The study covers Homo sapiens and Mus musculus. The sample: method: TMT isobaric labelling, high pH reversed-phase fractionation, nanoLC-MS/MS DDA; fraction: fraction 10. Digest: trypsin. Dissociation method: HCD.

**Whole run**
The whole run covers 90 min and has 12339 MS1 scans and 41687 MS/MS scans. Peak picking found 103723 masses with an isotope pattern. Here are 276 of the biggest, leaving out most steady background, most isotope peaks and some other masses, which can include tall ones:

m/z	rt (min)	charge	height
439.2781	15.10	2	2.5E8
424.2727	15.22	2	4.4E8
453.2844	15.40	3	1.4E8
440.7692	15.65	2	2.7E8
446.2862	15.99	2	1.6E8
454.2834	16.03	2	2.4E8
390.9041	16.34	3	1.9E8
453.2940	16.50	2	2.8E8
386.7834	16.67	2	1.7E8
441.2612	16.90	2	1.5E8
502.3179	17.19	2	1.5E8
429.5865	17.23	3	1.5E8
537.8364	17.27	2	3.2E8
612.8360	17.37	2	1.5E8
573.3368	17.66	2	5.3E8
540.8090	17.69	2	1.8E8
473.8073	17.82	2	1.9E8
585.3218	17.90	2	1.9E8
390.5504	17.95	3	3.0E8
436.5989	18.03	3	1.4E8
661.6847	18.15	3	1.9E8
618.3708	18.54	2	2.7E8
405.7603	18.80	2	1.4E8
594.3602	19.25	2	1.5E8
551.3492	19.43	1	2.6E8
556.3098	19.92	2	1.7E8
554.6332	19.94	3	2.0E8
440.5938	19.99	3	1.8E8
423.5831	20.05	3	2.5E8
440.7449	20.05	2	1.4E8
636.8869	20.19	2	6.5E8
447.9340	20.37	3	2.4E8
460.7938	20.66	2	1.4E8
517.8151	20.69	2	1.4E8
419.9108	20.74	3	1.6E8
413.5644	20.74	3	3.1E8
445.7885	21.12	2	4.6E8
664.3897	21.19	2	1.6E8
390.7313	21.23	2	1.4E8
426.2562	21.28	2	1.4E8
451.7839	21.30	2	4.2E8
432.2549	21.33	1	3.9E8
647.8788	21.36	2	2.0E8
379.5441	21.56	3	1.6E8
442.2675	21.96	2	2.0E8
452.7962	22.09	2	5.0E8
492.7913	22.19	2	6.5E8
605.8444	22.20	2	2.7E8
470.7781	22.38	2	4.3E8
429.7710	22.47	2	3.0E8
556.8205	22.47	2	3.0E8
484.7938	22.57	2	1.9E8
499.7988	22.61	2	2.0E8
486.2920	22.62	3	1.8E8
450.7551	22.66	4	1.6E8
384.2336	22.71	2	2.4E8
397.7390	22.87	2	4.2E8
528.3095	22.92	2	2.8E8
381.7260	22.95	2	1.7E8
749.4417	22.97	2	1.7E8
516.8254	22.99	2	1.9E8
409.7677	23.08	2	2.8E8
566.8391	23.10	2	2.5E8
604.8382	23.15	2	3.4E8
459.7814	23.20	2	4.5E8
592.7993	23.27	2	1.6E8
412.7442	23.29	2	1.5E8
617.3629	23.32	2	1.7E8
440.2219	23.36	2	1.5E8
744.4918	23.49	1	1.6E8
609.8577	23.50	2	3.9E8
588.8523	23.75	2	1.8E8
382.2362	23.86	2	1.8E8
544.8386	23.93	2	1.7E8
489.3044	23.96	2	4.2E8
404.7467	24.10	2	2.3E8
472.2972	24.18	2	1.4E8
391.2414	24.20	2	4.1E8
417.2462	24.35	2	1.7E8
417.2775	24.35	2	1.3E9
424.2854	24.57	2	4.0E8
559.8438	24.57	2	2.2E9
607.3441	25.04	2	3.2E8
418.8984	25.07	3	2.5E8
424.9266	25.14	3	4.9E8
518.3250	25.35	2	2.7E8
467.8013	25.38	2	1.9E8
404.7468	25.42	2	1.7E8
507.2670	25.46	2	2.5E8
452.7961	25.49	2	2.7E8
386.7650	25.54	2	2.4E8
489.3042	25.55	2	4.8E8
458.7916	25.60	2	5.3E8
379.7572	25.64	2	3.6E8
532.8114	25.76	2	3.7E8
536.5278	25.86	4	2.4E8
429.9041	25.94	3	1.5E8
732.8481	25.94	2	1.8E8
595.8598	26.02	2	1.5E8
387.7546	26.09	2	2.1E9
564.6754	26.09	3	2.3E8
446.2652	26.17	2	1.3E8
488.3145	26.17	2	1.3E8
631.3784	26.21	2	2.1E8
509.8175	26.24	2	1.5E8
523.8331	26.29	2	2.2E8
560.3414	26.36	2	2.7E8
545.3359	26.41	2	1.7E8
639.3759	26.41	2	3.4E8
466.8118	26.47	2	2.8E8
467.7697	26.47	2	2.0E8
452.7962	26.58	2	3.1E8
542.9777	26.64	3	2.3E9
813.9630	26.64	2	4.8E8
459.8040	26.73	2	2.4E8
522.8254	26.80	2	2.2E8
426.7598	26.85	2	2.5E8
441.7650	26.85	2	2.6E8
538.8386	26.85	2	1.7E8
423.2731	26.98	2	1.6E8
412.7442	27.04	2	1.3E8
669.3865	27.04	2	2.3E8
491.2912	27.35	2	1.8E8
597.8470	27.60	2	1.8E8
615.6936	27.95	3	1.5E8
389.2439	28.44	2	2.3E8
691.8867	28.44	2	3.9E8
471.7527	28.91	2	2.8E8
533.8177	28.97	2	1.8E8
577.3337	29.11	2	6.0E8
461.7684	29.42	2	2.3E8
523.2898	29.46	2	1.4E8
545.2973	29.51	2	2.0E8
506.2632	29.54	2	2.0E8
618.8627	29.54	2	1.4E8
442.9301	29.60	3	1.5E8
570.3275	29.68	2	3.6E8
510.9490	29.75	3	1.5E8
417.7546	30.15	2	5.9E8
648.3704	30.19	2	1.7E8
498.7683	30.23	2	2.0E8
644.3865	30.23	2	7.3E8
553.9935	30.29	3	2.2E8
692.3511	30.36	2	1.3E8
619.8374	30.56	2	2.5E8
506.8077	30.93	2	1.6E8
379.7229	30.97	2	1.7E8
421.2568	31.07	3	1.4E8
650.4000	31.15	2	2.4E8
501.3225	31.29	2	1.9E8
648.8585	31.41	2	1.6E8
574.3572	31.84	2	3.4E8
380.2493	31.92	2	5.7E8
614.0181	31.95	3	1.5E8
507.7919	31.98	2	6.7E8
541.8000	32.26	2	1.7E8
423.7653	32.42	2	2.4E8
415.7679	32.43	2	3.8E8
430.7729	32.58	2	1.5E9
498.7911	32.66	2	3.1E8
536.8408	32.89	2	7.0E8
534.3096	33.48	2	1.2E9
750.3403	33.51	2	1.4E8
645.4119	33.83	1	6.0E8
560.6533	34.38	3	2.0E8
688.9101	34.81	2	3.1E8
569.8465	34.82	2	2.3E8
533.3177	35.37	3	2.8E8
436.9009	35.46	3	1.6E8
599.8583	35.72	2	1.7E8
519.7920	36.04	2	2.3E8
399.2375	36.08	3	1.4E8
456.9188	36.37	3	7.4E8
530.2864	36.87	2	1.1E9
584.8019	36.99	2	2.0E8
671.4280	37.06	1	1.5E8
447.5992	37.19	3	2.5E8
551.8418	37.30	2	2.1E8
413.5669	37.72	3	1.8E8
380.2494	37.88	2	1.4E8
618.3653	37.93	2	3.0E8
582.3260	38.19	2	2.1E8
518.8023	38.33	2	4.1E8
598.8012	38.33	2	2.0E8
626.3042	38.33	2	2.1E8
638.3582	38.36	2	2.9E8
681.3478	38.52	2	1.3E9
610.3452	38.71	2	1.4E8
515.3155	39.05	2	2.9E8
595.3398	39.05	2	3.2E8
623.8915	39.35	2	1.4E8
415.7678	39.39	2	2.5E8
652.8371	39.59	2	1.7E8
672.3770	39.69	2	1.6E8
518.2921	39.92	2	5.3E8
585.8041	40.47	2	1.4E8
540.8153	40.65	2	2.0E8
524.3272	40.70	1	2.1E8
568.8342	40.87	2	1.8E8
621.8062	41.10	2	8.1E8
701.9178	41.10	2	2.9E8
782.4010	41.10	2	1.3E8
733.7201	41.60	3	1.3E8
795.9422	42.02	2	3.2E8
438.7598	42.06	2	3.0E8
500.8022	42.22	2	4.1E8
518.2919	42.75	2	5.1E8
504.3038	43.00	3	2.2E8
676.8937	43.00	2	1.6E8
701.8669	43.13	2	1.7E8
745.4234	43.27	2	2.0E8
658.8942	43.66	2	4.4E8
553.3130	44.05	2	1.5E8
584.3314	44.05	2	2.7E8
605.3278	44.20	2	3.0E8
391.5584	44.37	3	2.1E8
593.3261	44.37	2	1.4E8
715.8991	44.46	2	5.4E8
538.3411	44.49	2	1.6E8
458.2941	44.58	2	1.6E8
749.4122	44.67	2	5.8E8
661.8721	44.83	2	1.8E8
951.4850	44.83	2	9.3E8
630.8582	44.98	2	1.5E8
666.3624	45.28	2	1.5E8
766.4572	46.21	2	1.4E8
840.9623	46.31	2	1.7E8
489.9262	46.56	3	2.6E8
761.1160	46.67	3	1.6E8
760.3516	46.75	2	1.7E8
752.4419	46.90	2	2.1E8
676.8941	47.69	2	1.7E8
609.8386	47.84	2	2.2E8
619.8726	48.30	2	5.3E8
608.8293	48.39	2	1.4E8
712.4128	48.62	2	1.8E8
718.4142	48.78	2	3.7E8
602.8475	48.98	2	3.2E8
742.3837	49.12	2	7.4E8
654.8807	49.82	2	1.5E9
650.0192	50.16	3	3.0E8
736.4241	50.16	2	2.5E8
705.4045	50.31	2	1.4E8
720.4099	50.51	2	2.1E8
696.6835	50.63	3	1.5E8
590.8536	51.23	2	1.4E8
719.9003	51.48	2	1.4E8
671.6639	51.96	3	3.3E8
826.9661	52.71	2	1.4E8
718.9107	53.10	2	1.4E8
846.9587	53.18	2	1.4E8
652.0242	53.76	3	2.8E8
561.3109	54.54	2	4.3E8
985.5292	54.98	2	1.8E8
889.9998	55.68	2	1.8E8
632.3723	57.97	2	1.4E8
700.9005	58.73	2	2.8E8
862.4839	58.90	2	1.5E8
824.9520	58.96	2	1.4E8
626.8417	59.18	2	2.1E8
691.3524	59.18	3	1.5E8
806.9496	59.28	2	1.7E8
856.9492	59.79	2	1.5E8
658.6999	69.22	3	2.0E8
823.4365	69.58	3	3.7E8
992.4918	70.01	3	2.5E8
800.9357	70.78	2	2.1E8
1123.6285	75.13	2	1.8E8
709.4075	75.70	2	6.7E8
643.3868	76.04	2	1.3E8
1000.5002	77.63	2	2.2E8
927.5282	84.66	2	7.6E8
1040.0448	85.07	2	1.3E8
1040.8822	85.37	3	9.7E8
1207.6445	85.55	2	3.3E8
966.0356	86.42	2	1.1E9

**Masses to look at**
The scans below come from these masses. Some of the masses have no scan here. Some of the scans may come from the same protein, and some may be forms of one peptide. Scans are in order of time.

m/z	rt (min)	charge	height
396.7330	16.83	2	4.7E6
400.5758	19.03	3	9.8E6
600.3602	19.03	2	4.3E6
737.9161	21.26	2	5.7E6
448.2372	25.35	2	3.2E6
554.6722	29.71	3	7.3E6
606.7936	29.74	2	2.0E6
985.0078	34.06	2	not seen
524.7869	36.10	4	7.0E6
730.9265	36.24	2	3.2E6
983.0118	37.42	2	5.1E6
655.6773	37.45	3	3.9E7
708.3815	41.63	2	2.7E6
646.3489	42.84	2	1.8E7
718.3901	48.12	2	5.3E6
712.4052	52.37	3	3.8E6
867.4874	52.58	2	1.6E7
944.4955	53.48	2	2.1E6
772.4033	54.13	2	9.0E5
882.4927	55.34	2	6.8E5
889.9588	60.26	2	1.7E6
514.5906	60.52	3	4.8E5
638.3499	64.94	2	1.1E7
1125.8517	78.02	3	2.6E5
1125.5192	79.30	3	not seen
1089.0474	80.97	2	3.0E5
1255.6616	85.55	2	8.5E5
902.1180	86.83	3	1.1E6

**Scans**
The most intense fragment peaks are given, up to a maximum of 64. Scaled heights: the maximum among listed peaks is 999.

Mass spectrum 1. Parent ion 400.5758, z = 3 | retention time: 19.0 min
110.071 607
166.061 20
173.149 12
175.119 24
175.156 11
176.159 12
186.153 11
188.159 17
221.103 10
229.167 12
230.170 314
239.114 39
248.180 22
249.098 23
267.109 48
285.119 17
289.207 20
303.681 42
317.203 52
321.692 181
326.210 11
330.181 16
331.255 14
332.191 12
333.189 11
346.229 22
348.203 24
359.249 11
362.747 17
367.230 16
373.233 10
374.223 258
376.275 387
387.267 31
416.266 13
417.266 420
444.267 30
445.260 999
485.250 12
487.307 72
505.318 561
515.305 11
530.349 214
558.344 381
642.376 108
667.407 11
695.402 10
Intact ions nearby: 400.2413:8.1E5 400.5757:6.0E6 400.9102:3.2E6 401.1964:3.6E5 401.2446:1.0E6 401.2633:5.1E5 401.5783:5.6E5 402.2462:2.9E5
Ranking:
  [TMT6plex]-SGAIHEK[TMT6plex] | almost certain
Peaks accounted for: 445.260 -> b3+ | 110.071 -> immonium H | 505.318 -> y2+ | 417.266 -> a3+ | 376.275 -> y1+ | 558.344 -> b4+ | 230.170 -> whole tag | 374.223 -> b2+ | 530.349 -> a4+ | 321.692 -> y3++ | 642.376 -> y3+ | 487.307 -> y2-H2O+ | 317.203 -> b1+ | 267.109 -> internal-HE | 239.114 -> internal-HE-CO | 348.203 -> b5++ | 249.098 -> internal-HE-H2O | 346.229 -> a2+ | 289.207 -> a1+ | 359.249 -> y1-NH3+ | 667.407 -> a5+ | 695.402 -> b5+

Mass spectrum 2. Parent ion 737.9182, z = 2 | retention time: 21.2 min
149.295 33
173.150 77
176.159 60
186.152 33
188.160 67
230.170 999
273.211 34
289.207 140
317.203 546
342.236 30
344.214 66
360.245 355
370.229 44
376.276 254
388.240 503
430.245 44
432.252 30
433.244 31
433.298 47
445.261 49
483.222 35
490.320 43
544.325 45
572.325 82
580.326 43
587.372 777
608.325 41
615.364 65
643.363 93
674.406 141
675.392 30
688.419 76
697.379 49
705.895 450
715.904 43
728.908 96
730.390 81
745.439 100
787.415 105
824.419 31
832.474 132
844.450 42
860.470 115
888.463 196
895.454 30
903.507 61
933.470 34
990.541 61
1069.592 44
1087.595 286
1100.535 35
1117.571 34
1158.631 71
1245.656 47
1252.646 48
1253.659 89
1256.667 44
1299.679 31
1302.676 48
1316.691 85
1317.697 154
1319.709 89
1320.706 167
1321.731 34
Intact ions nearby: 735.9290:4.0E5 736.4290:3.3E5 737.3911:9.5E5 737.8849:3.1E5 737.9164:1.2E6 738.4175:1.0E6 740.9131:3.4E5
Ranking:
  [TMT6plex]-SAPSASGTPNK[TMT6plex] | almost certain
Peaks accounted for: 230.170 -> whole tag | 587.372 -> y3+ | 317.203 -> b1+ | 388.240 -> b2+ | 360.245 -> a2+ | 1087.595 -> y9+ | 376.276 -> y1+ | 888.463 -> b8+ | 289.207 -> a1+ | 832.474 -> y6+ | 860.470 -> a8+ | 787.415 -> b7+ | 745.439 -> y5+ | 728.908 -> p-H2O++ | 643.363 -> b5+ | 572.325 -> b4+ | 730.390 -> b6+ | 688.419 -> y4+ | 1158.631 -> y10+ | 615.364 -> a5+ | 903.507 -> y7+ | 990.541 -> y8+ | 544.325 -> a4+ | 370.229 -> b2-H2O+ | 1069.592 -> y9-H2O+ | 490.320 -> y2+

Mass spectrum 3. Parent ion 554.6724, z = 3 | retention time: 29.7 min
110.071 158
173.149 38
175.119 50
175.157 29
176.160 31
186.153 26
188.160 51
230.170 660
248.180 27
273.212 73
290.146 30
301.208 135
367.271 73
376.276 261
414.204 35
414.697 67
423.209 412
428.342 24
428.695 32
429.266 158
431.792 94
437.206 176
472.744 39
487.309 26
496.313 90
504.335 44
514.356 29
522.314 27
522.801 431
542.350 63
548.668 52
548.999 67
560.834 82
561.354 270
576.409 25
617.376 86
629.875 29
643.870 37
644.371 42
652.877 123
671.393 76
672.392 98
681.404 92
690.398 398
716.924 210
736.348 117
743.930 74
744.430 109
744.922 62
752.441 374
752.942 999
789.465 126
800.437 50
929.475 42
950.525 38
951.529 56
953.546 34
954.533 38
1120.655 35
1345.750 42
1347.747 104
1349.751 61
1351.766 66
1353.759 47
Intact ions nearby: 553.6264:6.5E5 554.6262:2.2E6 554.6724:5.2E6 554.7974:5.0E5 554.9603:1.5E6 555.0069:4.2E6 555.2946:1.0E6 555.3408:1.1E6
Ranking:
  [TMT6plex]-AQIEEEK[TMT6plex]K[TMT6plex] | about even
  [TMT6plex]-AQLEEEK[TMT6plex]K[TMT6plex] | about even
Peaks accounted for under the best match: 230.170 -> whole tag | 376.276 -> y1+ | 429.266 -> b2+ | 301.208 -> b1+ | 431.792 -> y3++ | 681.404 -> y7++ | 496.313 -> y4++ | 617.376 -> y6++ | 560.834 -> y5++ | 671.393 -> b4+ | 367.271 -> y2++ | 273.212 -> a1+ | 548.999 -> p-NH3+++ | 542.350 -> b3+ | 548.668 -> p-H2O+++ | 800.437 -> b5+ | 929.475 -> b6+ | 644.371 -> b7++ isotope | 643.870 -> b7++ | 1120.655 -> y5+ | 514.356 -> a3+ | 487.309 -> y4-H2O++

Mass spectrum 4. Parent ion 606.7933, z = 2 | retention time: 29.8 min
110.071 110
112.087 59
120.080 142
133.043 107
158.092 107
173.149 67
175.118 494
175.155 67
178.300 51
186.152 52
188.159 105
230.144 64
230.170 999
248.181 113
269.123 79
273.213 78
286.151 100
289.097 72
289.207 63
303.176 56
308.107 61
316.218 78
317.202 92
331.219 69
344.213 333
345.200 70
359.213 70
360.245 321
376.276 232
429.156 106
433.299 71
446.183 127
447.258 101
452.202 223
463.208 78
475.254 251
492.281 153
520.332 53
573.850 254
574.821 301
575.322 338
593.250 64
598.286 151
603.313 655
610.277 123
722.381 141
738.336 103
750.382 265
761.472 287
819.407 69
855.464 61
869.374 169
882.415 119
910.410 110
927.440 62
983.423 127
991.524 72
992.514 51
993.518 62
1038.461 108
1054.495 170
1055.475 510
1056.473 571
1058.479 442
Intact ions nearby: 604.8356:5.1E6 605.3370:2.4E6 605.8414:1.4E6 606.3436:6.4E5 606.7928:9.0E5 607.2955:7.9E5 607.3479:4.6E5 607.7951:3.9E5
Ranking:
  [TMT6plex]-NMQFC[Carbamidomethyl]QR | almost certain
Peaks accounted for: 230.170 -> whole tag | 603.313 -> b3+ | 175.118 -> y1+ | 575.322 -> a3+ | 344.213 -> b1+ | 750.382 -> b4+ | 475.254 -> b2+ | 869.374 -> y6+ | 598.286 -> p-NH3++ | 120.080 -> immonium F | 722.381 -> a4+ | 446.183 -> y3-NH3+ | 610.277 -> y4+ | 882.415 -> a5+ | 910.410 -> b5+ | 1038.461 -> b6+ | 158.092 -> y1-NH3+ | 133.043 -> immonium C(cam) | 738.336 -> y5+ | 447.258 -> a2+ | 286.151 -> y2-NH3+ | 316.218 -> a1+ | 463.208 -> y3+ | 593.250 -> y4-NH3+ | 112.087 -> immonium R-NH3 | 303.176 -> y2+

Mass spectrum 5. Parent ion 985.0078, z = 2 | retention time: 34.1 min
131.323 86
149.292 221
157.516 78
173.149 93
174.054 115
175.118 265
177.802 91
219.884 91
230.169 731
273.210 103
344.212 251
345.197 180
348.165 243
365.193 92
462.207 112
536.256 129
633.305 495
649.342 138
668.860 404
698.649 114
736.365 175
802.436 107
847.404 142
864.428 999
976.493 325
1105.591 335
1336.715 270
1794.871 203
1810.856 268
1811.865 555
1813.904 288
Ranking:
  [TMT6plex]-NSSDK[TMT6plex]DQSLGNW[Trp->Kynurenin]R | highly likely
Peaks accounted for: 864.428 -> y7+ | 230.169 -> whole tag | 633.305 -> b4+ | 668.860 -> y9++ | 1105.591 -> b6+ | 976.493 -> p-NH3++ | 1336.715 -> y9+ | 175.118 -> y1+ | 344.212 -> b1+ | 348.165 -> y2-NH3+ | 1794.871 -> b12+ | 736.365 -> y6+ | 847.404 -> y7-NH3+ | 649.342 -> y5+ | 536.256 -> y4+ | 462.207 -> y3-NH3+ | 365.193 -> y2+

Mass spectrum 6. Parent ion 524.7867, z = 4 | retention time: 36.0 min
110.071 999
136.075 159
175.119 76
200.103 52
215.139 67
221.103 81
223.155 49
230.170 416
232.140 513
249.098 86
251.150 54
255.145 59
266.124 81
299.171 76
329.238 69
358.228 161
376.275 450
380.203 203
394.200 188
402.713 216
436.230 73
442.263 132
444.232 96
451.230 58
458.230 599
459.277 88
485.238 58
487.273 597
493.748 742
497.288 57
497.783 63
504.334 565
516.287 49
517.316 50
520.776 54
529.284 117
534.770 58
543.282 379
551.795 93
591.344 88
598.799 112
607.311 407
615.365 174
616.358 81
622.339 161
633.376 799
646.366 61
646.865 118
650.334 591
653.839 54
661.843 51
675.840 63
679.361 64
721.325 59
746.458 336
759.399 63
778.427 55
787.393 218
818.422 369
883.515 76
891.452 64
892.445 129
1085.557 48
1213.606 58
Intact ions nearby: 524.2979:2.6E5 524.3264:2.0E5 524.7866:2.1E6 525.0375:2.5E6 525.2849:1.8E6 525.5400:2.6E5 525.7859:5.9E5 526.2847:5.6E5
Ranking:
  [TMT6plex]-QEYHQAVQHLEQK[TMT6plex] | almost certain
Peaks accounted for: 110.071 -> immonium H | 633.376 -> y3+ | 493.748 -> b6++ | 458.230 -> b5++ | 487.273 -> b2+ | 650.334 -> b3+ | 504.334 -> y2+ | 376.275 -> y1+ | 230.170 -> whole tag | 607.311 -> b8++ | 543.282 -> b7++ | 746.458 -> y4+ | 787.393 -> b4+ | 394.200 -> b4++ | 615.365 -> y3-H2O+ | 622.339 -> a3+ | 358.228 -> b1+ | 136.075 -> immonium Y | 442.263 -> y5++ | 646.865 -> y9-NH3++ | 598.799 -> b8-NH3++ | 591.344 -> y8++ | 459.277 -> a2+ | 266.124 -> internal-HQ | 883.515 -> y5+ | 299.171 -> internal-QAV | 436.230 -> internal-HQAV | 497.783 -> y6-NH3++ | 675.840 -> b9++ | 759.399 -> a4+ | 646.366 -> y9-H2O++ | 1213.606 -> b8+ | 534.770 -> b7-NH3++ | 485.238 -> b6-NH3++ | 497.288 -> y6-H2O++ | 251.150 -> internal-HL | 200.103 -> internal-QA | 223.155 -> internal-HL-CO | 1085.557 -> b7+

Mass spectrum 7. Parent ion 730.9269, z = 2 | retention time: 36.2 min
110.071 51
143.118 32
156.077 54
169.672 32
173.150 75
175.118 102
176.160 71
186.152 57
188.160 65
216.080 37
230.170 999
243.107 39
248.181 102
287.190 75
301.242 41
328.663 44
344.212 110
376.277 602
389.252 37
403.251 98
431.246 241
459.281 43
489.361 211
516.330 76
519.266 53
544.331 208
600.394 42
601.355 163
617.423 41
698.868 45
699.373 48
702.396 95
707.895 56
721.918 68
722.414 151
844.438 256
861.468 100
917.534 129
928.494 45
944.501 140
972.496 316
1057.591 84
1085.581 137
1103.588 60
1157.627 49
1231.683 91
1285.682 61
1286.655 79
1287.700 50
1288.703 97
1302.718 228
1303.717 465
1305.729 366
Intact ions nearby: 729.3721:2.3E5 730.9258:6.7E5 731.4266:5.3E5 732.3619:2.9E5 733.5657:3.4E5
Ranking:
  [TMT6plex]-GGSLGENQIK[TMT6plex] | almost certain
Peaks accounted for: 230.170 -> whole tag | 376.277 -> y1+ | 972.496 -> b8+ | 844.438 -> b7+ | 431.246 -> b3+ | 489.361 -> y2+ | 544.331 -> b4+ | 601.355 -> b5+ | 722.414 -> p-NH3++ | 944.501 -> a8+ | 1085.581 -> b9+ | 917.534 -> y6+ | 344.212 -> b2+ | 403.251 -> a3+ | 1057.591 -> a9+ | 287.190 -> b1+ | 721.918 -> p-H2O++ | 600.394 -> y3-NH3+ | 617.423 -> y3+ | 243.107 -> internal-NQ

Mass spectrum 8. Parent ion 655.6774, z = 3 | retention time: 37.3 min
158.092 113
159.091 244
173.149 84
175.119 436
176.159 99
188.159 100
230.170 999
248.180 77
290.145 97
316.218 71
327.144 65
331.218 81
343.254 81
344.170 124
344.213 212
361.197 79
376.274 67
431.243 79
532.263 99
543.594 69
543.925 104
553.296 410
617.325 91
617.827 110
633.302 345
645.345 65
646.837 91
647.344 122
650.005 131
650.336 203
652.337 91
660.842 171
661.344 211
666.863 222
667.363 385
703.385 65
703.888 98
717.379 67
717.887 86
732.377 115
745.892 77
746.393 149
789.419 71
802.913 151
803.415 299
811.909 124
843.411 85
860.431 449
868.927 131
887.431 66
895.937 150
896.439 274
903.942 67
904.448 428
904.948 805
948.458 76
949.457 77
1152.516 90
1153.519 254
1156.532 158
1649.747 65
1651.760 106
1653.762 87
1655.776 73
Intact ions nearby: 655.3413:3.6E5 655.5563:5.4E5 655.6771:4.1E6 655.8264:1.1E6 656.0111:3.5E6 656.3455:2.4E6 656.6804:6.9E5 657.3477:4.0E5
Compared with scan 5, the neutral mass is about 3.99 Da lighter. Shared peaks include scan 5's b1+, b4+ and y1+. Moved by the same mass: that scan's y2+ to 361.197, y4+ to 532.263, y5+ to 645.345, y6+ to 732.377, y7+ to 860.431.
Ranking:
  [TMT6plex]-NSSDK[TMT6plex]DQSLGNWR | almost certain
Peaks accounted for: 230.170 -> whole tag | 860.431 -> y7+ | 175.119 -> y1+ | 553.296 -> b6++ | 633.302 -> b4+ | 159.091 -> immonium W | 666.863 -> y9++ | 344.213 -> b1+ | 661.344 -> b8++ isotope | 650.336 -> p-NH3+++ isotope | 660.842 -> b8++ | 802.913 -> b11++ | 650.005 -> p-NH3+++ | 344.170 -> y2-NH3+ | 732.377 -> y6+ | 158.092 -> y1-NH3+ | 617.827 -> b7++ isotope | 532.263 -> y4+ | 617.325 -> b7++ | 717.887 -> b9++ isotope | 843.411 -> y7-NH3+ | 361.197 -> y2+ | 431.243 -> b2+ | 745.892 -> b10++ | 316.218 -> a1+ | 717.379 -> b9++ | 645.345 -> y5+

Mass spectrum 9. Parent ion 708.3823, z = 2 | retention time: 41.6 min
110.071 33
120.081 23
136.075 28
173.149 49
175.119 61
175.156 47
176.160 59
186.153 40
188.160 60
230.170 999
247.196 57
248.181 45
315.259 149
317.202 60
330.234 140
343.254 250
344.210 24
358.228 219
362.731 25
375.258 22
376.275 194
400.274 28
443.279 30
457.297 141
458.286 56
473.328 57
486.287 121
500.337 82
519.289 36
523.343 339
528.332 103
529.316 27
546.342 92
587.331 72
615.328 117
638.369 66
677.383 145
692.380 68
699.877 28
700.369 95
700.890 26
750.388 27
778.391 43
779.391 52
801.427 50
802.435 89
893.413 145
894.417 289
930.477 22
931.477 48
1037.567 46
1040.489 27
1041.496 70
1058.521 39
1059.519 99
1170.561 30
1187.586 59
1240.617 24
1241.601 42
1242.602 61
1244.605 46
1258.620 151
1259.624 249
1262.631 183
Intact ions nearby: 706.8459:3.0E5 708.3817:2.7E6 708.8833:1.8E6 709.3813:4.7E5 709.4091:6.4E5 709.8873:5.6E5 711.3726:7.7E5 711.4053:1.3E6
Ranking:
  [TMT6plex]-QQEYDFK[TMT6plex] | almost certain
Peaks accounted for: 230.170 -> whole tag | 523.343 -> y2+ | 358.228 -> b1+ | 376.275 -> y1+ | 893.413 -> b5+ | 330.234 -> a1+ | 486.287 -> b2+ | 615.328 -> b3+ | 587.331 -> a3+ | 1041.496 -> y6-NH3+ | 638.369 -> y3+ | 458.286 -> a2+ | 801.427 -> y4+ | 778.391 -> b4+ | 1058.521 -> y6+ | 136.075 -> immonium Y | 699.877 -> p-NH3++ | 1040.489 -> b6+ | 120.081 -> immonium F | 930.477 -> y5+

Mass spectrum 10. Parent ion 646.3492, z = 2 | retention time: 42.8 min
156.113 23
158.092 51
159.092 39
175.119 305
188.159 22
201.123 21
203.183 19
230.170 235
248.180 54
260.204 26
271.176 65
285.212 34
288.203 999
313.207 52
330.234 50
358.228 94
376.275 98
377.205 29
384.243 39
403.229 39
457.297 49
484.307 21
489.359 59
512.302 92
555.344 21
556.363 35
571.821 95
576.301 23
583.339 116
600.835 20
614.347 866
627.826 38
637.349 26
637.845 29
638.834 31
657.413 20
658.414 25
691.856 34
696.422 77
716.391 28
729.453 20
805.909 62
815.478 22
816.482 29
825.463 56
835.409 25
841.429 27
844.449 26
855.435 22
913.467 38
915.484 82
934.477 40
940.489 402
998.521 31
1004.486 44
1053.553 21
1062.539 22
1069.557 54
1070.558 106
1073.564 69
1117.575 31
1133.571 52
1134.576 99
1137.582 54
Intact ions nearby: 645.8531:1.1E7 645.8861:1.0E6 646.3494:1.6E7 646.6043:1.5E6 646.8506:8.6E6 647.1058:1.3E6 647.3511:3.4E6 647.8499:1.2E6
Ranking:
  [TMT6plex]-M[Oxidation]AQALEDLR | almost certain
Peaks accounted for: 288.203 -> y2+ | 614.347 -> p-CH4SO++ | 940.489 -> b7-CH4SO+ | 175.119 -> y1+ | 230.170 -> whole tag | 583.339 -> b4-CH4SO+ | 512.302 -> b3-CH4SO+ | 915.484 -> y8+ | 696.422 -> b5-CH4SO+ | 271.176 -> y2-NH3+ | 825.463 -> b6-CH4SO+ | 158.092 -> y1-NH3+ | 1004.486 -> b7+ | 403.229 -> y3+ | 384.243 -> b2-CH4SO+ | 1117.575 -> b8+ | 377.205 -> b1+ | 716.391 -> y6+ | 844.449 -> y7+ | 576.301 -> b3+

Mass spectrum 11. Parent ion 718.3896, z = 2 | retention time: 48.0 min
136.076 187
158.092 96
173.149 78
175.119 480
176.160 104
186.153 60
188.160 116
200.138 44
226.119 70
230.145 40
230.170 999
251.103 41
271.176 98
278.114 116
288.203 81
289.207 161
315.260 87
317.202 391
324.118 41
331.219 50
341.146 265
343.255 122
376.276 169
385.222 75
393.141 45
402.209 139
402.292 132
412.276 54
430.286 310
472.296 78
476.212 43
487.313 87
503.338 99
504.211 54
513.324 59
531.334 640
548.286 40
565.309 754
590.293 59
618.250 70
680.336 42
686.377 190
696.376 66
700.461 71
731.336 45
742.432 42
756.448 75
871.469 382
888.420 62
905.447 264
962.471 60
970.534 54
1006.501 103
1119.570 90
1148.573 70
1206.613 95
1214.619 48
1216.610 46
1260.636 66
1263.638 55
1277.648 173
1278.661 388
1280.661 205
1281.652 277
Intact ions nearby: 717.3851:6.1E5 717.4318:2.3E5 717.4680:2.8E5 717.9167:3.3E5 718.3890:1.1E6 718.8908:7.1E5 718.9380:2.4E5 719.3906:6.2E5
Ranking:
  [TMT6plex]-SLTPQDYNLR | almost certain
Peaks accounted for: 230.170 -> whole tag | 565.309 -> y4+ | 531.334 -> b3+ | 175.119 -> y1+ | 317.202 -> b1+ | 871.469 -> b6+ | 430.286 -> b2+ | 341.146 -> internal-PQD | 905.447 -> y7+ | 136.076 -> immonium Y | 289.207 -> a1+ | 402.292 -> a2+ | 278.114 -> internal-YN | 1006.501 -> y8+ | 503.338 -> a3+ | 271.176 -> y2-NH3+ | 158.092 -> y1-NH3+ | 1119.570 -> y9+ | 288.203 -> y2+ | 385.222 -> y3-NH3+ | 756.448 -> b5+ | 1148.573 -> b8+ | 618.250 -> internal-PQDYN | 226.119 -> internal-PQ | 888.420 -> y7-NH3+ | 513.324 -> b3-H2O+ | 504.211 -> internal-PQDY | 412.276 -> b2-H2O+ | 731.336 -> internal-PQDYNL | 393.141 -> internal-DYN | 680.336 -> y5+ | 548.286 -> y4-NH3+

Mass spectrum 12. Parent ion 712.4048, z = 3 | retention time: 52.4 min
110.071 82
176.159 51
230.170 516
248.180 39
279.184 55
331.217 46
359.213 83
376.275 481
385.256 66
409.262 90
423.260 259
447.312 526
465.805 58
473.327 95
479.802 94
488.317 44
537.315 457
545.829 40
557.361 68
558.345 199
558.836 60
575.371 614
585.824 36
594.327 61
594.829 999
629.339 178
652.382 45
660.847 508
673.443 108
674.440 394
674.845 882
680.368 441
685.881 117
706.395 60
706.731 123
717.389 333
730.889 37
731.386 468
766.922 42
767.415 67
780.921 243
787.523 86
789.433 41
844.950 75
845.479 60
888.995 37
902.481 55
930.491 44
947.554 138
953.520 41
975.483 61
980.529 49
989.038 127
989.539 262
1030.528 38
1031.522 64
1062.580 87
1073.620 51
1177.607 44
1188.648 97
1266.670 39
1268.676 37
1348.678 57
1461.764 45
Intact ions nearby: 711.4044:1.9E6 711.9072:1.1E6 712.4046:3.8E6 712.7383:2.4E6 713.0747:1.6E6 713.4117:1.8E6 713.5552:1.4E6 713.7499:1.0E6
Ranking:
  [TMT6plex]-EK[TMT6plex]EIDDC[Carbamidomethyl]LVQAK[TMT6plex] | almost certain
Peaks accounted for: 594.829 -> b6++ | 674.845 -> b7++ | 575.371 -> y3+ | 447.312 -> y2+ | 230.170 -> whole tag | 376.275 -> y1+ | 731.386 -> b8++ | 537.315 -> b5++ | 674.440 -> y4+ | 423.260 -> b3++ | 780.921 -> b9++ | 558.345 -> y3-NH3+ | 947.554 -> y6+ | 706.731 -> p-NH3+++ | 1188.648 -> b6+ | 479.802 -> b4++ | 1062.580 -> y7+ | 787.523 -> y5+ | 359.213 -> b1+ | 844.950 -> b10++ | 557.361 -> y3-H2O+ | 706.395 -> p-H2O+++ | 1348.678 -> b7+ | 1073.620 -> b5+ | 331.217 -> a1+ | 1461.764 -> b8+ | 1177.607 -> y8+ | 888.995 -> y11++ | 585.824 -> b6-H2O++

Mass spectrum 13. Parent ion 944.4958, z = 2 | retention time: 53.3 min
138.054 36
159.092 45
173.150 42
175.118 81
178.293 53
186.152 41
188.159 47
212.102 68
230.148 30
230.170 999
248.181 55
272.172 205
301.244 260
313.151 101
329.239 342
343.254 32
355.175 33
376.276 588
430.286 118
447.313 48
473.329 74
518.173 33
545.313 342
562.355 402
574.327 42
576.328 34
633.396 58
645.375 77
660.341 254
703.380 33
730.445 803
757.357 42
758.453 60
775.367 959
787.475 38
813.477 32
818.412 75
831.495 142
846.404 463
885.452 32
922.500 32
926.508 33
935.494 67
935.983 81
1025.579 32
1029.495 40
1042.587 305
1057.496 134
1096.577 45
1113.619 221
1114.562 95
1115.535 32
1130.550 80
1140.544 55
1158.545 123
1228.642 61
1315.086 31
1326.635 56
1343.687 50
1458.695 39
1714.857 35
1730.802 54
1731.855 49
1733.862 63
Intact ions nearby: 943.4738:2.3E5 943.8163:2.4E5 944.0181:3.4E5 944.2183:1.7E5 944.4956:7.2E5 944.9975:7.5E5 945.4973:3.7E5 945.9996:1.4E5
Ranking:
  [TMT6plex]-VTDDDAPNTPAWK[TMT6plex] | almost certain
Peaks accounted for: 230.170 -> whole tag | 775.367 -> b5+ | 730.445 -> y4+ | 376.276 -> y1+ | 846.404 -> b6+ | 562.355 -> y2+ | 545.313 -> b3+ | 329.239 -> b1+ | 1042.587 -> y7+ | 301.244 -> a1+ | 660.341 -> b4+ | 1113.619 -> y8+ | 831.495 -> y5+ | 1057.496 -> b8+ | 1158.545 -> b9+ | 430.286 -> b2+ | 313.151 -> internal-PNT | 935.983 -> p-NH3++ | 1130.550 -> a9+ | 818.412 -> a6+ | 212.102 -> internal-PN | 935.494 -> p-H2O++ | 1228.642 -> y9+ | 633.396 -> y3+ | 1326.635 -> b11+ | 1140.544 -> b9-H2O+ | 1343.687 -> y10+ | 159.092 -> immonium W | 757.357 -> b5-H2O+ | 1458.695 -> y11+ | 355.175 -> internal-PAW | 813.477 -> y5-H2O+

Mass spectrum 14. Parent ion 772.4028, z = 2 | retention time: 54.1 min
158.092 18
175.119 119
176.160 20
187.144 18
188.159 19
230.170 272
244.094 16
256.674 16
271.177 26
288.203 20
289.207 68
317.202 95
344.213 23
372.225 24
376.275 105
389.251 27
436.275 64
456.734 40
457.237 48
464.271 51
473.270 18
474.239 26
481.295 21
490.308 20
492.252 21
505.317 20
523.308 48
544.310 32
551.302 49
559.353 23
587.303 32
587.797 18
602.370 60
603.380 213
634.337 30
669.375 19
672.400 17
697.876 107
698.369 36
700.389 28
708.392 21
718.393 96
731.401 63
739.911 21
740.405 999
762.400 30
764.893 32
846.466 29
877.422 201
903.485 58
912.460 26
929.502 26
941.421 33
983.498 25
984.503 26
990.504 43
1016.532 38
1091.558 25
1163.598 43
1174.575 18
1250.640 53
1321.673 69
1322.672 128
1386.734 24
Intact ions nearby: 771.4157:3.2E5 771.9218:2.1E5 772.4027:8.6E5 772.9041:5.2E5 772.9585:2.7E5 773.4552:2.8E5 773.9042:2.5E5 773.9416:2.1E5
Ranking:
  [TMT6plex]-SFSM[Oxidation]QDLTTIR | almost certain
Peaks accounted for: 740.405 -> p-CH4SO++ | 230.170 -> whole tag | 603.380 -> y5+ | 877.422 -> b6-CH4SO+ | 175.119 -> y1+ | 317.202 -> b1+ | 289.207 -> a1+ | 436.275 -> a2+ | 464.271 -> b2+ | 551.302 -> b3+ | 523.308 -> a3+ | 1163.598 -> y10-CH4SO+ | 990.504 -> b7-CH4SO+ | 1016.532 -> y9-CH4SO+ | 941.421 -> b6+ | 634.337 -> b4-CH4SO+ | 762.400 -> b5-CH4SO+ | 846.466 -> y7+ | 389.251 -> y3+ | 271.177 -> y2-NH3+ | 929.502 -> y8-CH4SO+ | 1091.558 -> b8-CH4SO+ | 372.225 -> y3-NH3+ | 288.203 -> y2+ | 158.092 -> y1-NH3+ | 473.270 -> y4-NH3+

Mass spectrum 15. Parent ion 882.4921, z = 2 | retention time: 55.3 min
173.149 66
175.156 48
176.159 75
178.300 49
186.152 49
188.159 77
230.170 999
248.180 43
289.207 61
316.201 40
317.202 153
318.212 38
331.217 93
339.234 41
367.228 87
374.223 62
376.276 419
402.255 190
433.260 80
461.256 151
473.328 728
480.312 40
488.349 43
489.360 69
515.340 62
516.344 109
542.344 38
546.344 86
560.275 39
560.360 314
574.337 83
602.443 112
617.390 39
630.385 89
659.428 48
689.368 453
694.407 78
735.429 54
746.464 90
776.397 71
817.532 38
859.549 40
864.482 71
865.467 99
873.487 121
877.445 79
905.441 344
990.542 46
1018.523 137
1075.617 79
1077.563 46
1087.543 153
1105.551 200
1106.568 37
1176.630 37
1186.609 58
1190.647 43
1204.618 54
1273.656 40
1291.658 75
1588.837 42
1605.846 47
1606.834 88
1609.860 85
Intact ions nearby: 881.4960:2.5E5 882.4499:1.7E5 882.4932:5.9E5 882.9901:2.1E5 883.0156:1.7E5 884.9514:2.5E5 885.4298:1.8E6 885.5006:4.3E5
Ranking:
  [TMT6plex]-SGSLDSELSVSPK[TMT6plex] | almost certain
Peaks accounted for: 230.170 -> whole tag | 473.328 -> y2+ | 689.368 -> b5+ | 376.276 -> y1+ | 905.441 -> b7+ | 560.360 -> y3+ | 1105.551 -> b9+ | 1087.543 -> b9-H2O+ | 317.202 -> b1+ | 461.256 -> b3+ | 1018.523 -> b8+ | 873.487 -> p-H2O++ | 746.464 -> y5+ | 546.344 -> a4+ | 574.337 -> b4+ | 433.260 -> a3+ | 877.445 -> a7+ | 1075.617 -> y8+ | 1291.658 -> b11+ | 776.397 -> b6+ | 374.223 -> b2+ | 289.207 -> a1+ | 1186.609 -> b10-H2O+ | 1204.618 -> b10+ | 659.428 -> y4+ | 1077.563 -> a9+ | 1190.647 -> y9+ | 859.549 -> y6+ | 1273.656 -> b11-H2O+ | 542.344 -> y3-H2O+ | 1176.630 -> a10+

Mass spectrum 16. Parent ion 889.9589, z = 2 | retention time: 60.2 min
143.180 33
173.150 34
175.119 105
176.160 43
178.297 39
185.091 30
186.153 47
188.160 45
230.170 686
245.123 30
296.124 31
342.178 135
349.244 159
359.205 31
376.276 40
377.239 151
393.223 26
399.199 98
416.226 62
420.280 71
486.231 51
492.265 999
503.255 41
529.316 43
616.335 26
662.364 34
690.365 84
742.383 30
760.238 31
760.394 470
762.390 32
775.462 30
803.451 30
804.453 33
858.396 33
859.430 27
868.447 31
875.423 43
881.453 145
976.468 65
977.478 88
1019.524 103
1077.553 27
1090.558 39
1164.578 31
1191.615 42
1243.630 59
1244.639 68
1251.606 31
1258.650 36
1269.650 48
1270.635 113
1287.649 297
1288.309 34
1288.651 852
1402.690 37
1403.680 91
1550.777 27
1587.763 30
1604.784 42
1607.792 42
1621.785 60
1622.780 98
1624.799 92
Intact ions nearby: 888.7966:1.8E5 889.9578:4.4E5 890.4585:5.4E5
Ranking:
  [TMT6plex]-FDPTITDGSLSGPSR | almost certain
Peaks accounted for: 492.265 -> b2+ | 230.170 -> whole tag | 760.394 -> y8+ | 1287.649 -> y13+ | 349.244 -> a1+ | 377.239 -> b1+ | 881.453 -> p-NH3++ | 342.178 -> y3-NH3+ | 1270.635 -> y13-NH3+ | 175.119 -> y1+ | 1019.524 -> b7+ | 399.199 -> y4-NH3+ | 690.365 -> b4+ | 976.468 -> y10+ | 416.226 -> y4+ | 486.231 -> y5-NH3+ | 1269.650 -> y13-H2O+ | 875.423 -> y9+ | 1604.784 -> b14+ | 503.255 -> y5+ | 1402.690 -> y14+ | 1258.650 -> b10-H2O+ | 858.396 -> y9-NH3+ | 359.205 -> y3+ | 245.123 -> y2-NH3+ | 742.383 -> y8-H2O+ | 185.091 -> internal-PS | 803.451 -> b5+ | 616.335 -> y6+

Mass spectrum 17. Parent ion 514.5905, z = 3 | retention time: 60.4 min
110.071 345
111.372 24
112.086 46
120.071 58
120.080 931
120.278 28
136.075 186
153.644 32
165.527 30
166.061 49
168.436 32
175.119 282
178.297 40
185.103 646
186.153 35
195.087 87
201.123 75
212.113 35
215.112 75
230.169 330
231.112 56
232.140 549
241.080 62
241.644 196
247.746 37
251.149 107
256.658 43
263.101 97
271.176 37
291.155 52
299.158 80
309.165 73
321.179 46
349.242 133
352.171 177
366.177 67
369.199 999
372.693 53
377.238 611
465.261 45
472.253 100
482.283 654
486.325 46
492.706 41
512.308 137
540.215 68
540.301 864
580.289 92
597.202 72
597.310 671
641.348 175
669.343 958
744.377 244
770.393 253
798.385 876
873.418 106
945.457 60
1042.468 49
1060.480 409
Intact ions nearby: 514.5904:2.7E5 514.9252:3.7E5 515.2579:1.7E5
Ranking:
  [TMT6plex]-FYEEFDIHGR | almost certain
Peaks accounted for: 369.199 -> y3+ | 669.343 -> b3+ | 120.080 -> immonium F | 798.385 -> b4+ | 540.301 -> b2+ | 597.310 -> y5+ | 482.283 -> y4+ | 185.103 -> y3++ | 377.238 -> b1+ | 232.140 -> y2+ | 1060.480 -> b6+ | 110.071 -> immonium H | 230.169 -> whole tag | 175.119 -> y1+ | 770.393 -> a4+ | 744.377 -> y6+ | 241.644 -> y4++ | 136.075 -> immonium Y | 352.171 -> y3-NH3+ | 641.348 -> a3+ | 512.308 -> a2+ | 349.242 -> a1+ | 251.149 -> internal-IH | 873.418 -> y7+ | 263.101 -> internal-FD | 195.087 -> internal-HG | 299.158 -> y5++ | 215.112 -> y2-NH3+ | 366.177 -> internal-DIH | 945.457 -> b5+ | 372.693 -> y6++ | 1042.468 -> b6-H2O+ | 112.086 -> immonium R-NH3

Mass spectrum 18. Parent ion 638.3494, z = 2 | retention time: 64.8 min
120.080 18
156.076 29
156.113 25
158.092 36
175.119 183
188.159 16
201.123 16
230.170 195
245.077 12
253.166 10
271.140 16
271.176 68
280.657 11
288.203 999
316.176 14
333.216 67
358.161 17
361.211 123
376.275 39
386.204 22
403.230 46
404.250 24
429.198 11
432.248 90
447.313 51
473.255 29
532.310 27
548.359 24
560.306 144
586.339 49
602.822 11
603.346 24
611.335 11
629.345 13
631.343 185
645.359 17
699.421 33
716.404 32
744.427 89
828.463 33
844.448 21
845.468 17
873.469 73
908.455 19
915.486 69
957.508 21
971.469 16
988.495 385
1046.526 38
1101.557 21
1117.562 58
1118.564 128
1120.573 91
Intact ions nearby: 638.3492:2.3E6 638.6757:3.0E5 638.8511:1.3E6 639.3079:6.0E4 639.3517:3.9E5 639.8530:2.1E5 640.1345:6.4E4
Against scan 10, this peptide measures about 16.00 Da lighter. The peaks in common include that scan's y1+, y2+, y3+, y7+ and y8+. Moved by the same mass: scan 10's b1+ to 361.211, b3+ to 560.306, b7+ to 988.495.
Ranking:
  [TMT6plex]-MAQALEDLR | almost certain
Peaks accounted for: 288.203 -> y2+ | 988.495 -> b7+ | 230.170 -> whole tag | 631.343 -> b4+ | 175.119 -> y1+ | 560.306 -> b3+ | 361.211 -> b1+ | 432.248 -> b2+ | 744.427 -> b5+ | 873.469 -> b6+ | 915.486 -> y8+ | 271.176 -> y2-NH3+ | 333.216 -> a1+ | 403.230 -> y3+ | 158.092 -> y1-NH3+ | 532.310 -> a3+ | 603.346 -> a4+ | 404.250 -> a2+ | 386.204 -> y3-NH3+ | 844.448 -> y7+ | 358.161 -> internal-LED | 645.359 -> y5+ | 971.469 -> b7-NH3+ | 271.140 -> internal-AQA | 629.345 -> p-H2O++ | 245.077 -> internal-ED | 429.198 -> internal-ALED

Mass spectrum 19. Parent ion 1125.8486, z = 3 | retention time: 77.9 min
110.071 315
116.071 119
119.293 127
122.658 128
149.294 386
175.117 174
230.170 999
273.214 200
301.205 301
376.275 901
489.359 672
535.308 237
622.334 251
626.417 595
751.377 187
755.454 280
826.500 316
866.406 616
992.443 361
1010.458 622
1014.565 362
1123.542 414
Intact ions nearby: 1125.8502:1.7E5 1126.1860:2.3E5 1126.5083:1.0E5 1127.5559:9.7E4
Ranking:
  [TMT6plex]-ASFSEDGSLMDGGMDLNM[Oxidation]EQGMAEHLK[TMT6plex] at M+1 | about even
  [TMT6plex]-ASFSEDGSLMDGGM[Oxidation]DLNMEQGMAEHLK[TMT6plex] at M+1 | less likely
  [TMT6plex]-ASFSEDGSLM[Oxidation]DGGMDLNMEQGMAEHLK[TMT6plex] at M+1 | less likely
Peaks accounted for under the best match: 230.170 -> whole tag | 376.275 -> y1+ | 489.359 -> y2+ | 1010.458 -> b8+ | 866.406 -> b6+ | 626.417 -> y3+ | 1123.542 -> b9+ | 1014.565 -> y7+ | 992.443 -> b8-H2O+ | 826.500 -> y5+ | 110.071 -> immonium H | 301.205 -> b1+ | 755.454 -> y4+ | 622.334 -> b4+ | 535.308 -> b3+ | 273.214 -> a1+ | 751.377 -> b5+

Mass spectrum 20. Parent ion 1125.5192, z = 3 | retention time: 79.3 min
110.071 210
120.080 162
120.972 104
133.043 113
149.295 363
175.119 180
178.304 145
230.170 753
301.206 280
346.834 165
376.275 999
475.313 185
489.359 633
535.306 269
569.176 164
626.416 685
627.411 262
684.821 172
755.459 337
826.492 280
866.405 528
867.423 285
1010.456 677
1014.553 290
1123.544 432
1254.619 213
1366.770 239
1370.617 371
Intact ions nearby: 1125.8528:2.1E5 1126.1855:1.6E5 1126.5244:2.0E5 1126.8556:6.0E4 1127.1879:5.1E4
Ranking:
  [TMT6plex]-ASFSEDGSLMDGGMDLNM[Oxidation]EQGMAEHLK[TMT6plex] | about even
  [TMT6plex]-ASFSEDGSLMDGGM[Oxidation]DLNMEQGMAEHLK[TMT6plex] | less likely
  [TMT6plex]-ASFSEDGSLM[Oxidation]DGGMDLNMEQGMAEHLK[TMT6plex] | less likely
Peaks accounted for under the best match: 376.275 -> y1+ | 230.170 -> whole tag | 626.416 -> y3+ | 1010.456 -> b8+ | 489.359 -> y2+ | 866.405 -> b6+ | 1123.544 -> b9+ | 755.459 -> y4+ | 1014.553 -> y7+ | 301.206 -> b1+ | 826.492 -> y5+ | 535.306 -> b3+ | 110.071 -> immonium H | 120.080 -> immonium F

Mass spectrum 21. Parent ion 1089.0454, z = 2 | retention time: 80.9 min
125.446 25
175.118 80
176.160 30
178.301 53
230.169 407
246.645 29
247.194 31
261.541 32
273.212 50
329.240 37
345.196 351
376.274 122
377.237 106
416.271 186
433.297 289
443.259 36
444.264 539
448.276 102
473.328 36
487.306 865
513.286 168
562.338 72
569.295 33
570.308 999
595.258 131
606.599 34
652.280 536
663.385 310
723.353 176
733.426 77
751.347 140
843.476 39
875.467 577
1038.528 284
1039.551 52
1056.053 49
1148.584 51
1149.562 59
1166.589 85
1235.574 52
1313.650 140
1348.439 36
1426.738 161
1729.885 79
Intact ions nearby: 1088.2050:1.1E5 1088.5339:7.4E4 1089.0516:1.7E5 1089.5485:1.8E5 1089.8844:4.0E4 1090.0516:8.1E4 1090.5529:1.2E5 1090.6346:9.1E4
Ranking:
  [TMT6plex]-DVC[Trioxidation]GVLFQYPDTEGK[TMT6plex] | highly likely
Peaks accounted for: 875.467 -> y6+ | 444.264 -> b2+ | 652.280 -> b4+ | 230.169 -> whole tag | 345.196 -> b1+ | 663.385 -> y4+ | 433.297 -> y2+ | 1038.528 -> y7+ | 416.271 -> a2+ | 723.353 -> a5+ | 1426.738 -> y10+ | 751.347 -> b5+ | 1313.650 -> y9+ | 595.258 -> b3+ | 376.274 -> y1+ | 1166.589 -> y8+ | 562.338 -> y3+ | 1149.562 -> y8-NH3+ | 1148.584 -> y8-H2O+

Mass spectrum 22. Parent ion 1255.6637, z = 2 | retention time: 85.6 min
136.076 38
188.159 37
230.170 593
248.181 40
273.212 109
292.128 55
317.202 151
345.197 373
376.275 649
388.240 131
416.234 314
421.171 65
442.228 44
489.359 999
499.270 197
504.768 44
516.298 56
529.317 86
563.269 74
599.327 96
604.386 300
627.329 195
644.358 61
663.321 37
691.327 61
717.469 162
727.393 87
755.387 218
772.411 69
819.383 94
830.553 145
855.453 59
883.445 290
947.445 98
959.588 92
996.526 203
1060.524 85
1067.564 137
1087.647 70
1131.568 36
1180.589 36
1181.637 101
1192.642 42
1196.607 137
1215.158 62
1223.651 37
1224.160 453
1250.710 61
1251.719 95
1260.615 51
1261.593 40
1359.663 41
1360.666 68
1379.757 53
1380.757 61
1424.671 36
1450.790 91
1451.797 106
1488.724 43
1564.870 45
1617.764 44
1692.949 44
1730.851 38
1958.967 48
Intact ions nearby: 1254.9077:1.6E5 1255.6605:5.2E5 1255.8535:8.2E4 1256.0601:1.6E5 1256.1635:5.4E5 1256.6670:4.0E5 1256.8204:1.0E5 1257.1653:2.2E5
Ranking:
  [TMT6plex]-DAM[Oxidation]QQQLAEYQELLDIK[TMT6plex] | almost certain
Peaks accounted for: 489.359 -> y2+ | 376.275 -> y1+ | 230.170 -> whole tag | 345.197 -> b1+ | 416.234 -> b2+ | 604.386 -> y3+ | 883.445 -> b6-CH4SO+ | 755.387 -> b5-CH4SO+ | 996.526 -> b7-CH4SO+ | 499.270 -> b3-CH4SO+ | 627.329 -> b4-CH4SO+ | 717.469 -> y4+ | 317.202 -> a1+ | 830.553 -> y5+ | 1196.607 -> b9-CH4SO+ | 1067.564 -> b8-CH4SO+ | 388.240 -> a2+ | 1451.797 -> y10+ isotope | 947.445 -> b6+ | 819.383 -> b5+ | 959.588 -> y6+ | 1450.790 -> y10+ | 1060.524 -> b7+ | 563.269 -> b3+ | 1087.647 -> y7+ | 421.171 -> internal-EYQ | 691.327 -> b4+ | 1380.757 -> y9+ isotope | 1250.710 -> y8+ | 292.128 -> internal-YQ | 1379.757 -> y9+ | 1260.615 -> b9+ | 442.228 -> internal-QLAE | 136.076 -> immonium Y | 1131.568 -> b8+

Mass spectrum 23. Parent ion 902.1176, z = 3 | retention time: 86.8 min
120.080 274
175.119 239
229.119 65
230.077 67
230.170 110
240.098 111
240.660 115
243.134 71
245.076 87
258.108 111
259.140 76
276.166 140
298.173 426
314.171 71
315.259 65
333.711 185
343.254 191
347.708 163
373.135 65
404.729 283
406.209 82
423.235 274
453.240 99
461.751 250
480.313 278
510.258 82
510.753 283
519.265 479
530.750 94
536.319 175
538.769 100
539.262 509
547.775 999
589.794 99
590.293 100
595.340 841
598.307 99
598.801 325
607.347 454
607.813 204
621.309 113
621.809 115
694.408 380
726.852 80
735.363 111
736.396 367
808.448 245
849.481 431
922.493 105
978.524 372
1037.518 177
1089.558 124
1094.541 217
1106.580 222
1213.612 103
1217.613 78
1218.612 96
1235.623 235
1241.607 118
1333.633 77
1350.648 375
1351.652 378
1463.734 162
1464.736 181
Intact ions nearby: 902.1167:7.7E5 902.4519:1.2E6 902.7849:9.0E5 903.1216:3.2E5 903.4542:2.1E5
Ranking:
  [TMT6plex]-LHDVNNDGFLDEQELEALFTR | almost certain
Peaks accounted for: 547.775 -> b8++ | 595.340 -> b3+ | 539.262 -> b8-NH3++ | 519.265 -> b7++ | 849.481 -> y7+ | 298.173 -> b3++ | 694.408 -> b4+ | 1351.652 -> y11+ isotope | 1350.648 -> y11+ | 978.524 -> y8+ | 736.396 -> y6+ | 404.729 -> b5++ | 510.753 -> b7-NH3++ | 480.313 -> b2+ | 423.235 -> y3+ | 120.080 -> immonium F | 461.751 -> b6++ | 808.448 -> b5+ | 175.119 -> y1+ | 1235.623 -> y10+ | 1106.580 -> y9+ | 1094.541 -> b8+ | 343.254 -> b1+ | 1464.736 -> y12+ isotope | 1037.518 -> b7+ | 536.319 -> y4+ | 347.708 -> b4++ | 1463.734 -> y12+ | 276.166 -> y2+ | 1089.558 -> y9-NH3+ | 1241.607 -> b9+ | 621.809 -> b9++ isotope | 240.660 -> b2++ | 621.309 -> b9++ | 240.098 -> internal-EQ-H2O | 735.363 -> b11++ | 258.108 -> internal-EQ | 230.170 -> whole tag | 922.493 -> b6+ | 1213.612 -> a9+ | 538.769 -> b8-H2O++ | 453.240 -> b6-NH3++ | 1218.612 -> y10-H2O+ isotope | 245.076 -> internal-DE | 510.258 -> b7-H2O++ | 406.209 -> y3-NH3+ | 726.852 -> b11-NH3++ | 1217.613 -> y10-H2O+ | 1333.633 -> y11-NH3+ | 259.140 -> y2-NH3+ | 243.134 -> internal-EL | 314.171 -> internal-LEA | 230.077 -> internal-ND | 315.259 -> a1+ | 373.135 -> internal-DEQ | 229.119 -> internal-LD

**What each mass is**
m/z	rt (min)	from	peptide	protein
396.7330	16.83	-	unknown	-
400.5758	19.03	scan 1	[TMT6plex]-SGAIHEK[TMT6plex]	Prrc1
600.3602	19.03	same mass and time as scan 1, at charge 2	[TMT6plex]-SGAIHEK[TMT6plex]	Prrc1
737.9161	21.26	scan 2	[TMT6plex]-SAPSASGTPNK[TMT6plex]	Cald1
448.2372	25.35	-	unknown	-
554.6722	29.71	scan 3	[TMT6plex]-AQIEEEK[TMT6plex]K[TMT6plex] (I or L uncertain)	Naa15 (or a close relative)
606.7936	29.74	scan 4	[TMT6plex]-NMQFC[Carbamidomethyl]QR	Cdh1
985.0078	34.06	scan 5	[TMT6plex]-NSSDK[TMT6plex]DQSLGNW[Trp->Kynurenin]R	Lmnb2
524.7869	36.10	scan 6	[TMT6plex]-QEYHQAVQHLEQK[TMT6plex]	Nucb2
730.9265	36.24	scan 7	[TMT6plex]-GGSLGENQIK[TMT6plex]	Cald1
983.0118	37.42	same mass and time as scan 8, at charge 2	[TMT6plex]-NSSDK[TMT6plex]DQSLGNWR	Lmnb2
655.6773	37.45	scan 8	[TMT6plex]-NSSDK[TMT6plex]DQSLGNWR	Lmnb2
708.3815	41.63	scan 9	[TMT6plex]-QQEYDFK[TMT6plex]	Lmnb2
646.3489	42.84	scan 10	[TMT6plex]-M[Oxidation]AQALEDLR	Lmnb2
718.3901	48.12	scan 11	[TMT6plex]-SLTPQDYNLR	Prrc1
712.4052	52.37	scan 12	[TMT6plex]-EK[TMT6plex]EIDDC[Carbamidomethyl]LVQAK[TMT6plex]	Reep1
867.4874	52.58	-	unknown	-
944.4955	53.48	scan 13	[TMT6plex]-VTDDDAPNTPAWK[TMT6plex]	Cdh1
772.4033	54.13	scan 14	[TMT6plex]-SFSM[Oxidation]QDLTTIR	Reep1
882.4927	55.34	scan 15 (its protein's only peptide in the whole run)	[TMT6plex]-SGSLDSELSVSPK[TMT6plex]	Akap13 (rests on one peptide)
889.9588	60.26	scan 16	[TMT6plex]-FDPTITDGSLSGPSR	Cald1
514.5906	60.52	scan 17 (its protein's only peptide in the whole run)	[TMT6plex]-FYEEFDIHGR	Ercc2 (rests on one peptide)
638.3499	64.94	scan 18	[TMT6plex]-MAQALEDLR	Lmnb2
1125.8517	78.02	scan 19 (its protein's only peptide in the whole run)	[TMT6plex]-ASFSEDGSLMDGGMDLNM[Oxidation]EQGMAEHLK[TMT6plex] at M+1 (site uncertain)	Tmem208 (rests on one peptide)
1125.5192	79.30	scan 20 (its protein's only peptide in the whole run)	[TMT6plex]-ASFSEDGSLMDGGMDLNM[Oxidation]EQGMAEHLK[TMT6plex] (site uncertain)	Tmem208 (rests on one peptide)
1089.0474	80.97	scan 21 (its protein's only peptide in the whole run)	[TMT6plex]-DVC[Trioxidation]GVLFQYPDTEGK[TMT6plex]	Gldc (rests on one peptide)
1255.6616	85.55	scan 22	[TMT6plex]-DAM[Oxidation]QQQLAEYQELLDIK[TMT6plex]	Lmnb2
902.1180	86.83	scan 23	[TMT6plex]-LHDVNNDGFLDEQELEALFTR	Nucb2

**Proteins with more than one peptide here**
- Scans 1 and 11: 2 peptides of Protein PRRC1 (Prrc1, Q3UPH1). These scans cover residues 317-323 and 377-386 of its 443 residues.
- Scans 2, 7 and 16: 3 peptides of Caldesmon 1 (Cald1, E9QA16). These scans cover residues 121-135, 198-207 and 466-476 of its 536 residues.
- Scans 4 and 13: 2 peptides of Cadherin-1 (Cdh1, P09803). These scans cover residues 400-412 and 601-607 of its 884 residues.
- Scans 5, 8, 9, 10, 18 and 22: 4 peptides of Lamin-B2 (Lmnb2, P21619). These scans cover residues 227-242, 343-359 and 466-478 of its 596 residues.
- Scans 6 and 23: 2 peptides of Nucleobindin-2 (Nucb2, P81117). These scans cover residues 252-272 and 387-399 of its 420 residues.
- Scans 12 and 14: 2 peptides of Receptor expression-enhancing protein 1 (Reep1, Q8BGH4). These scans cover residues 100-111 and 150-160 of its 201 residues.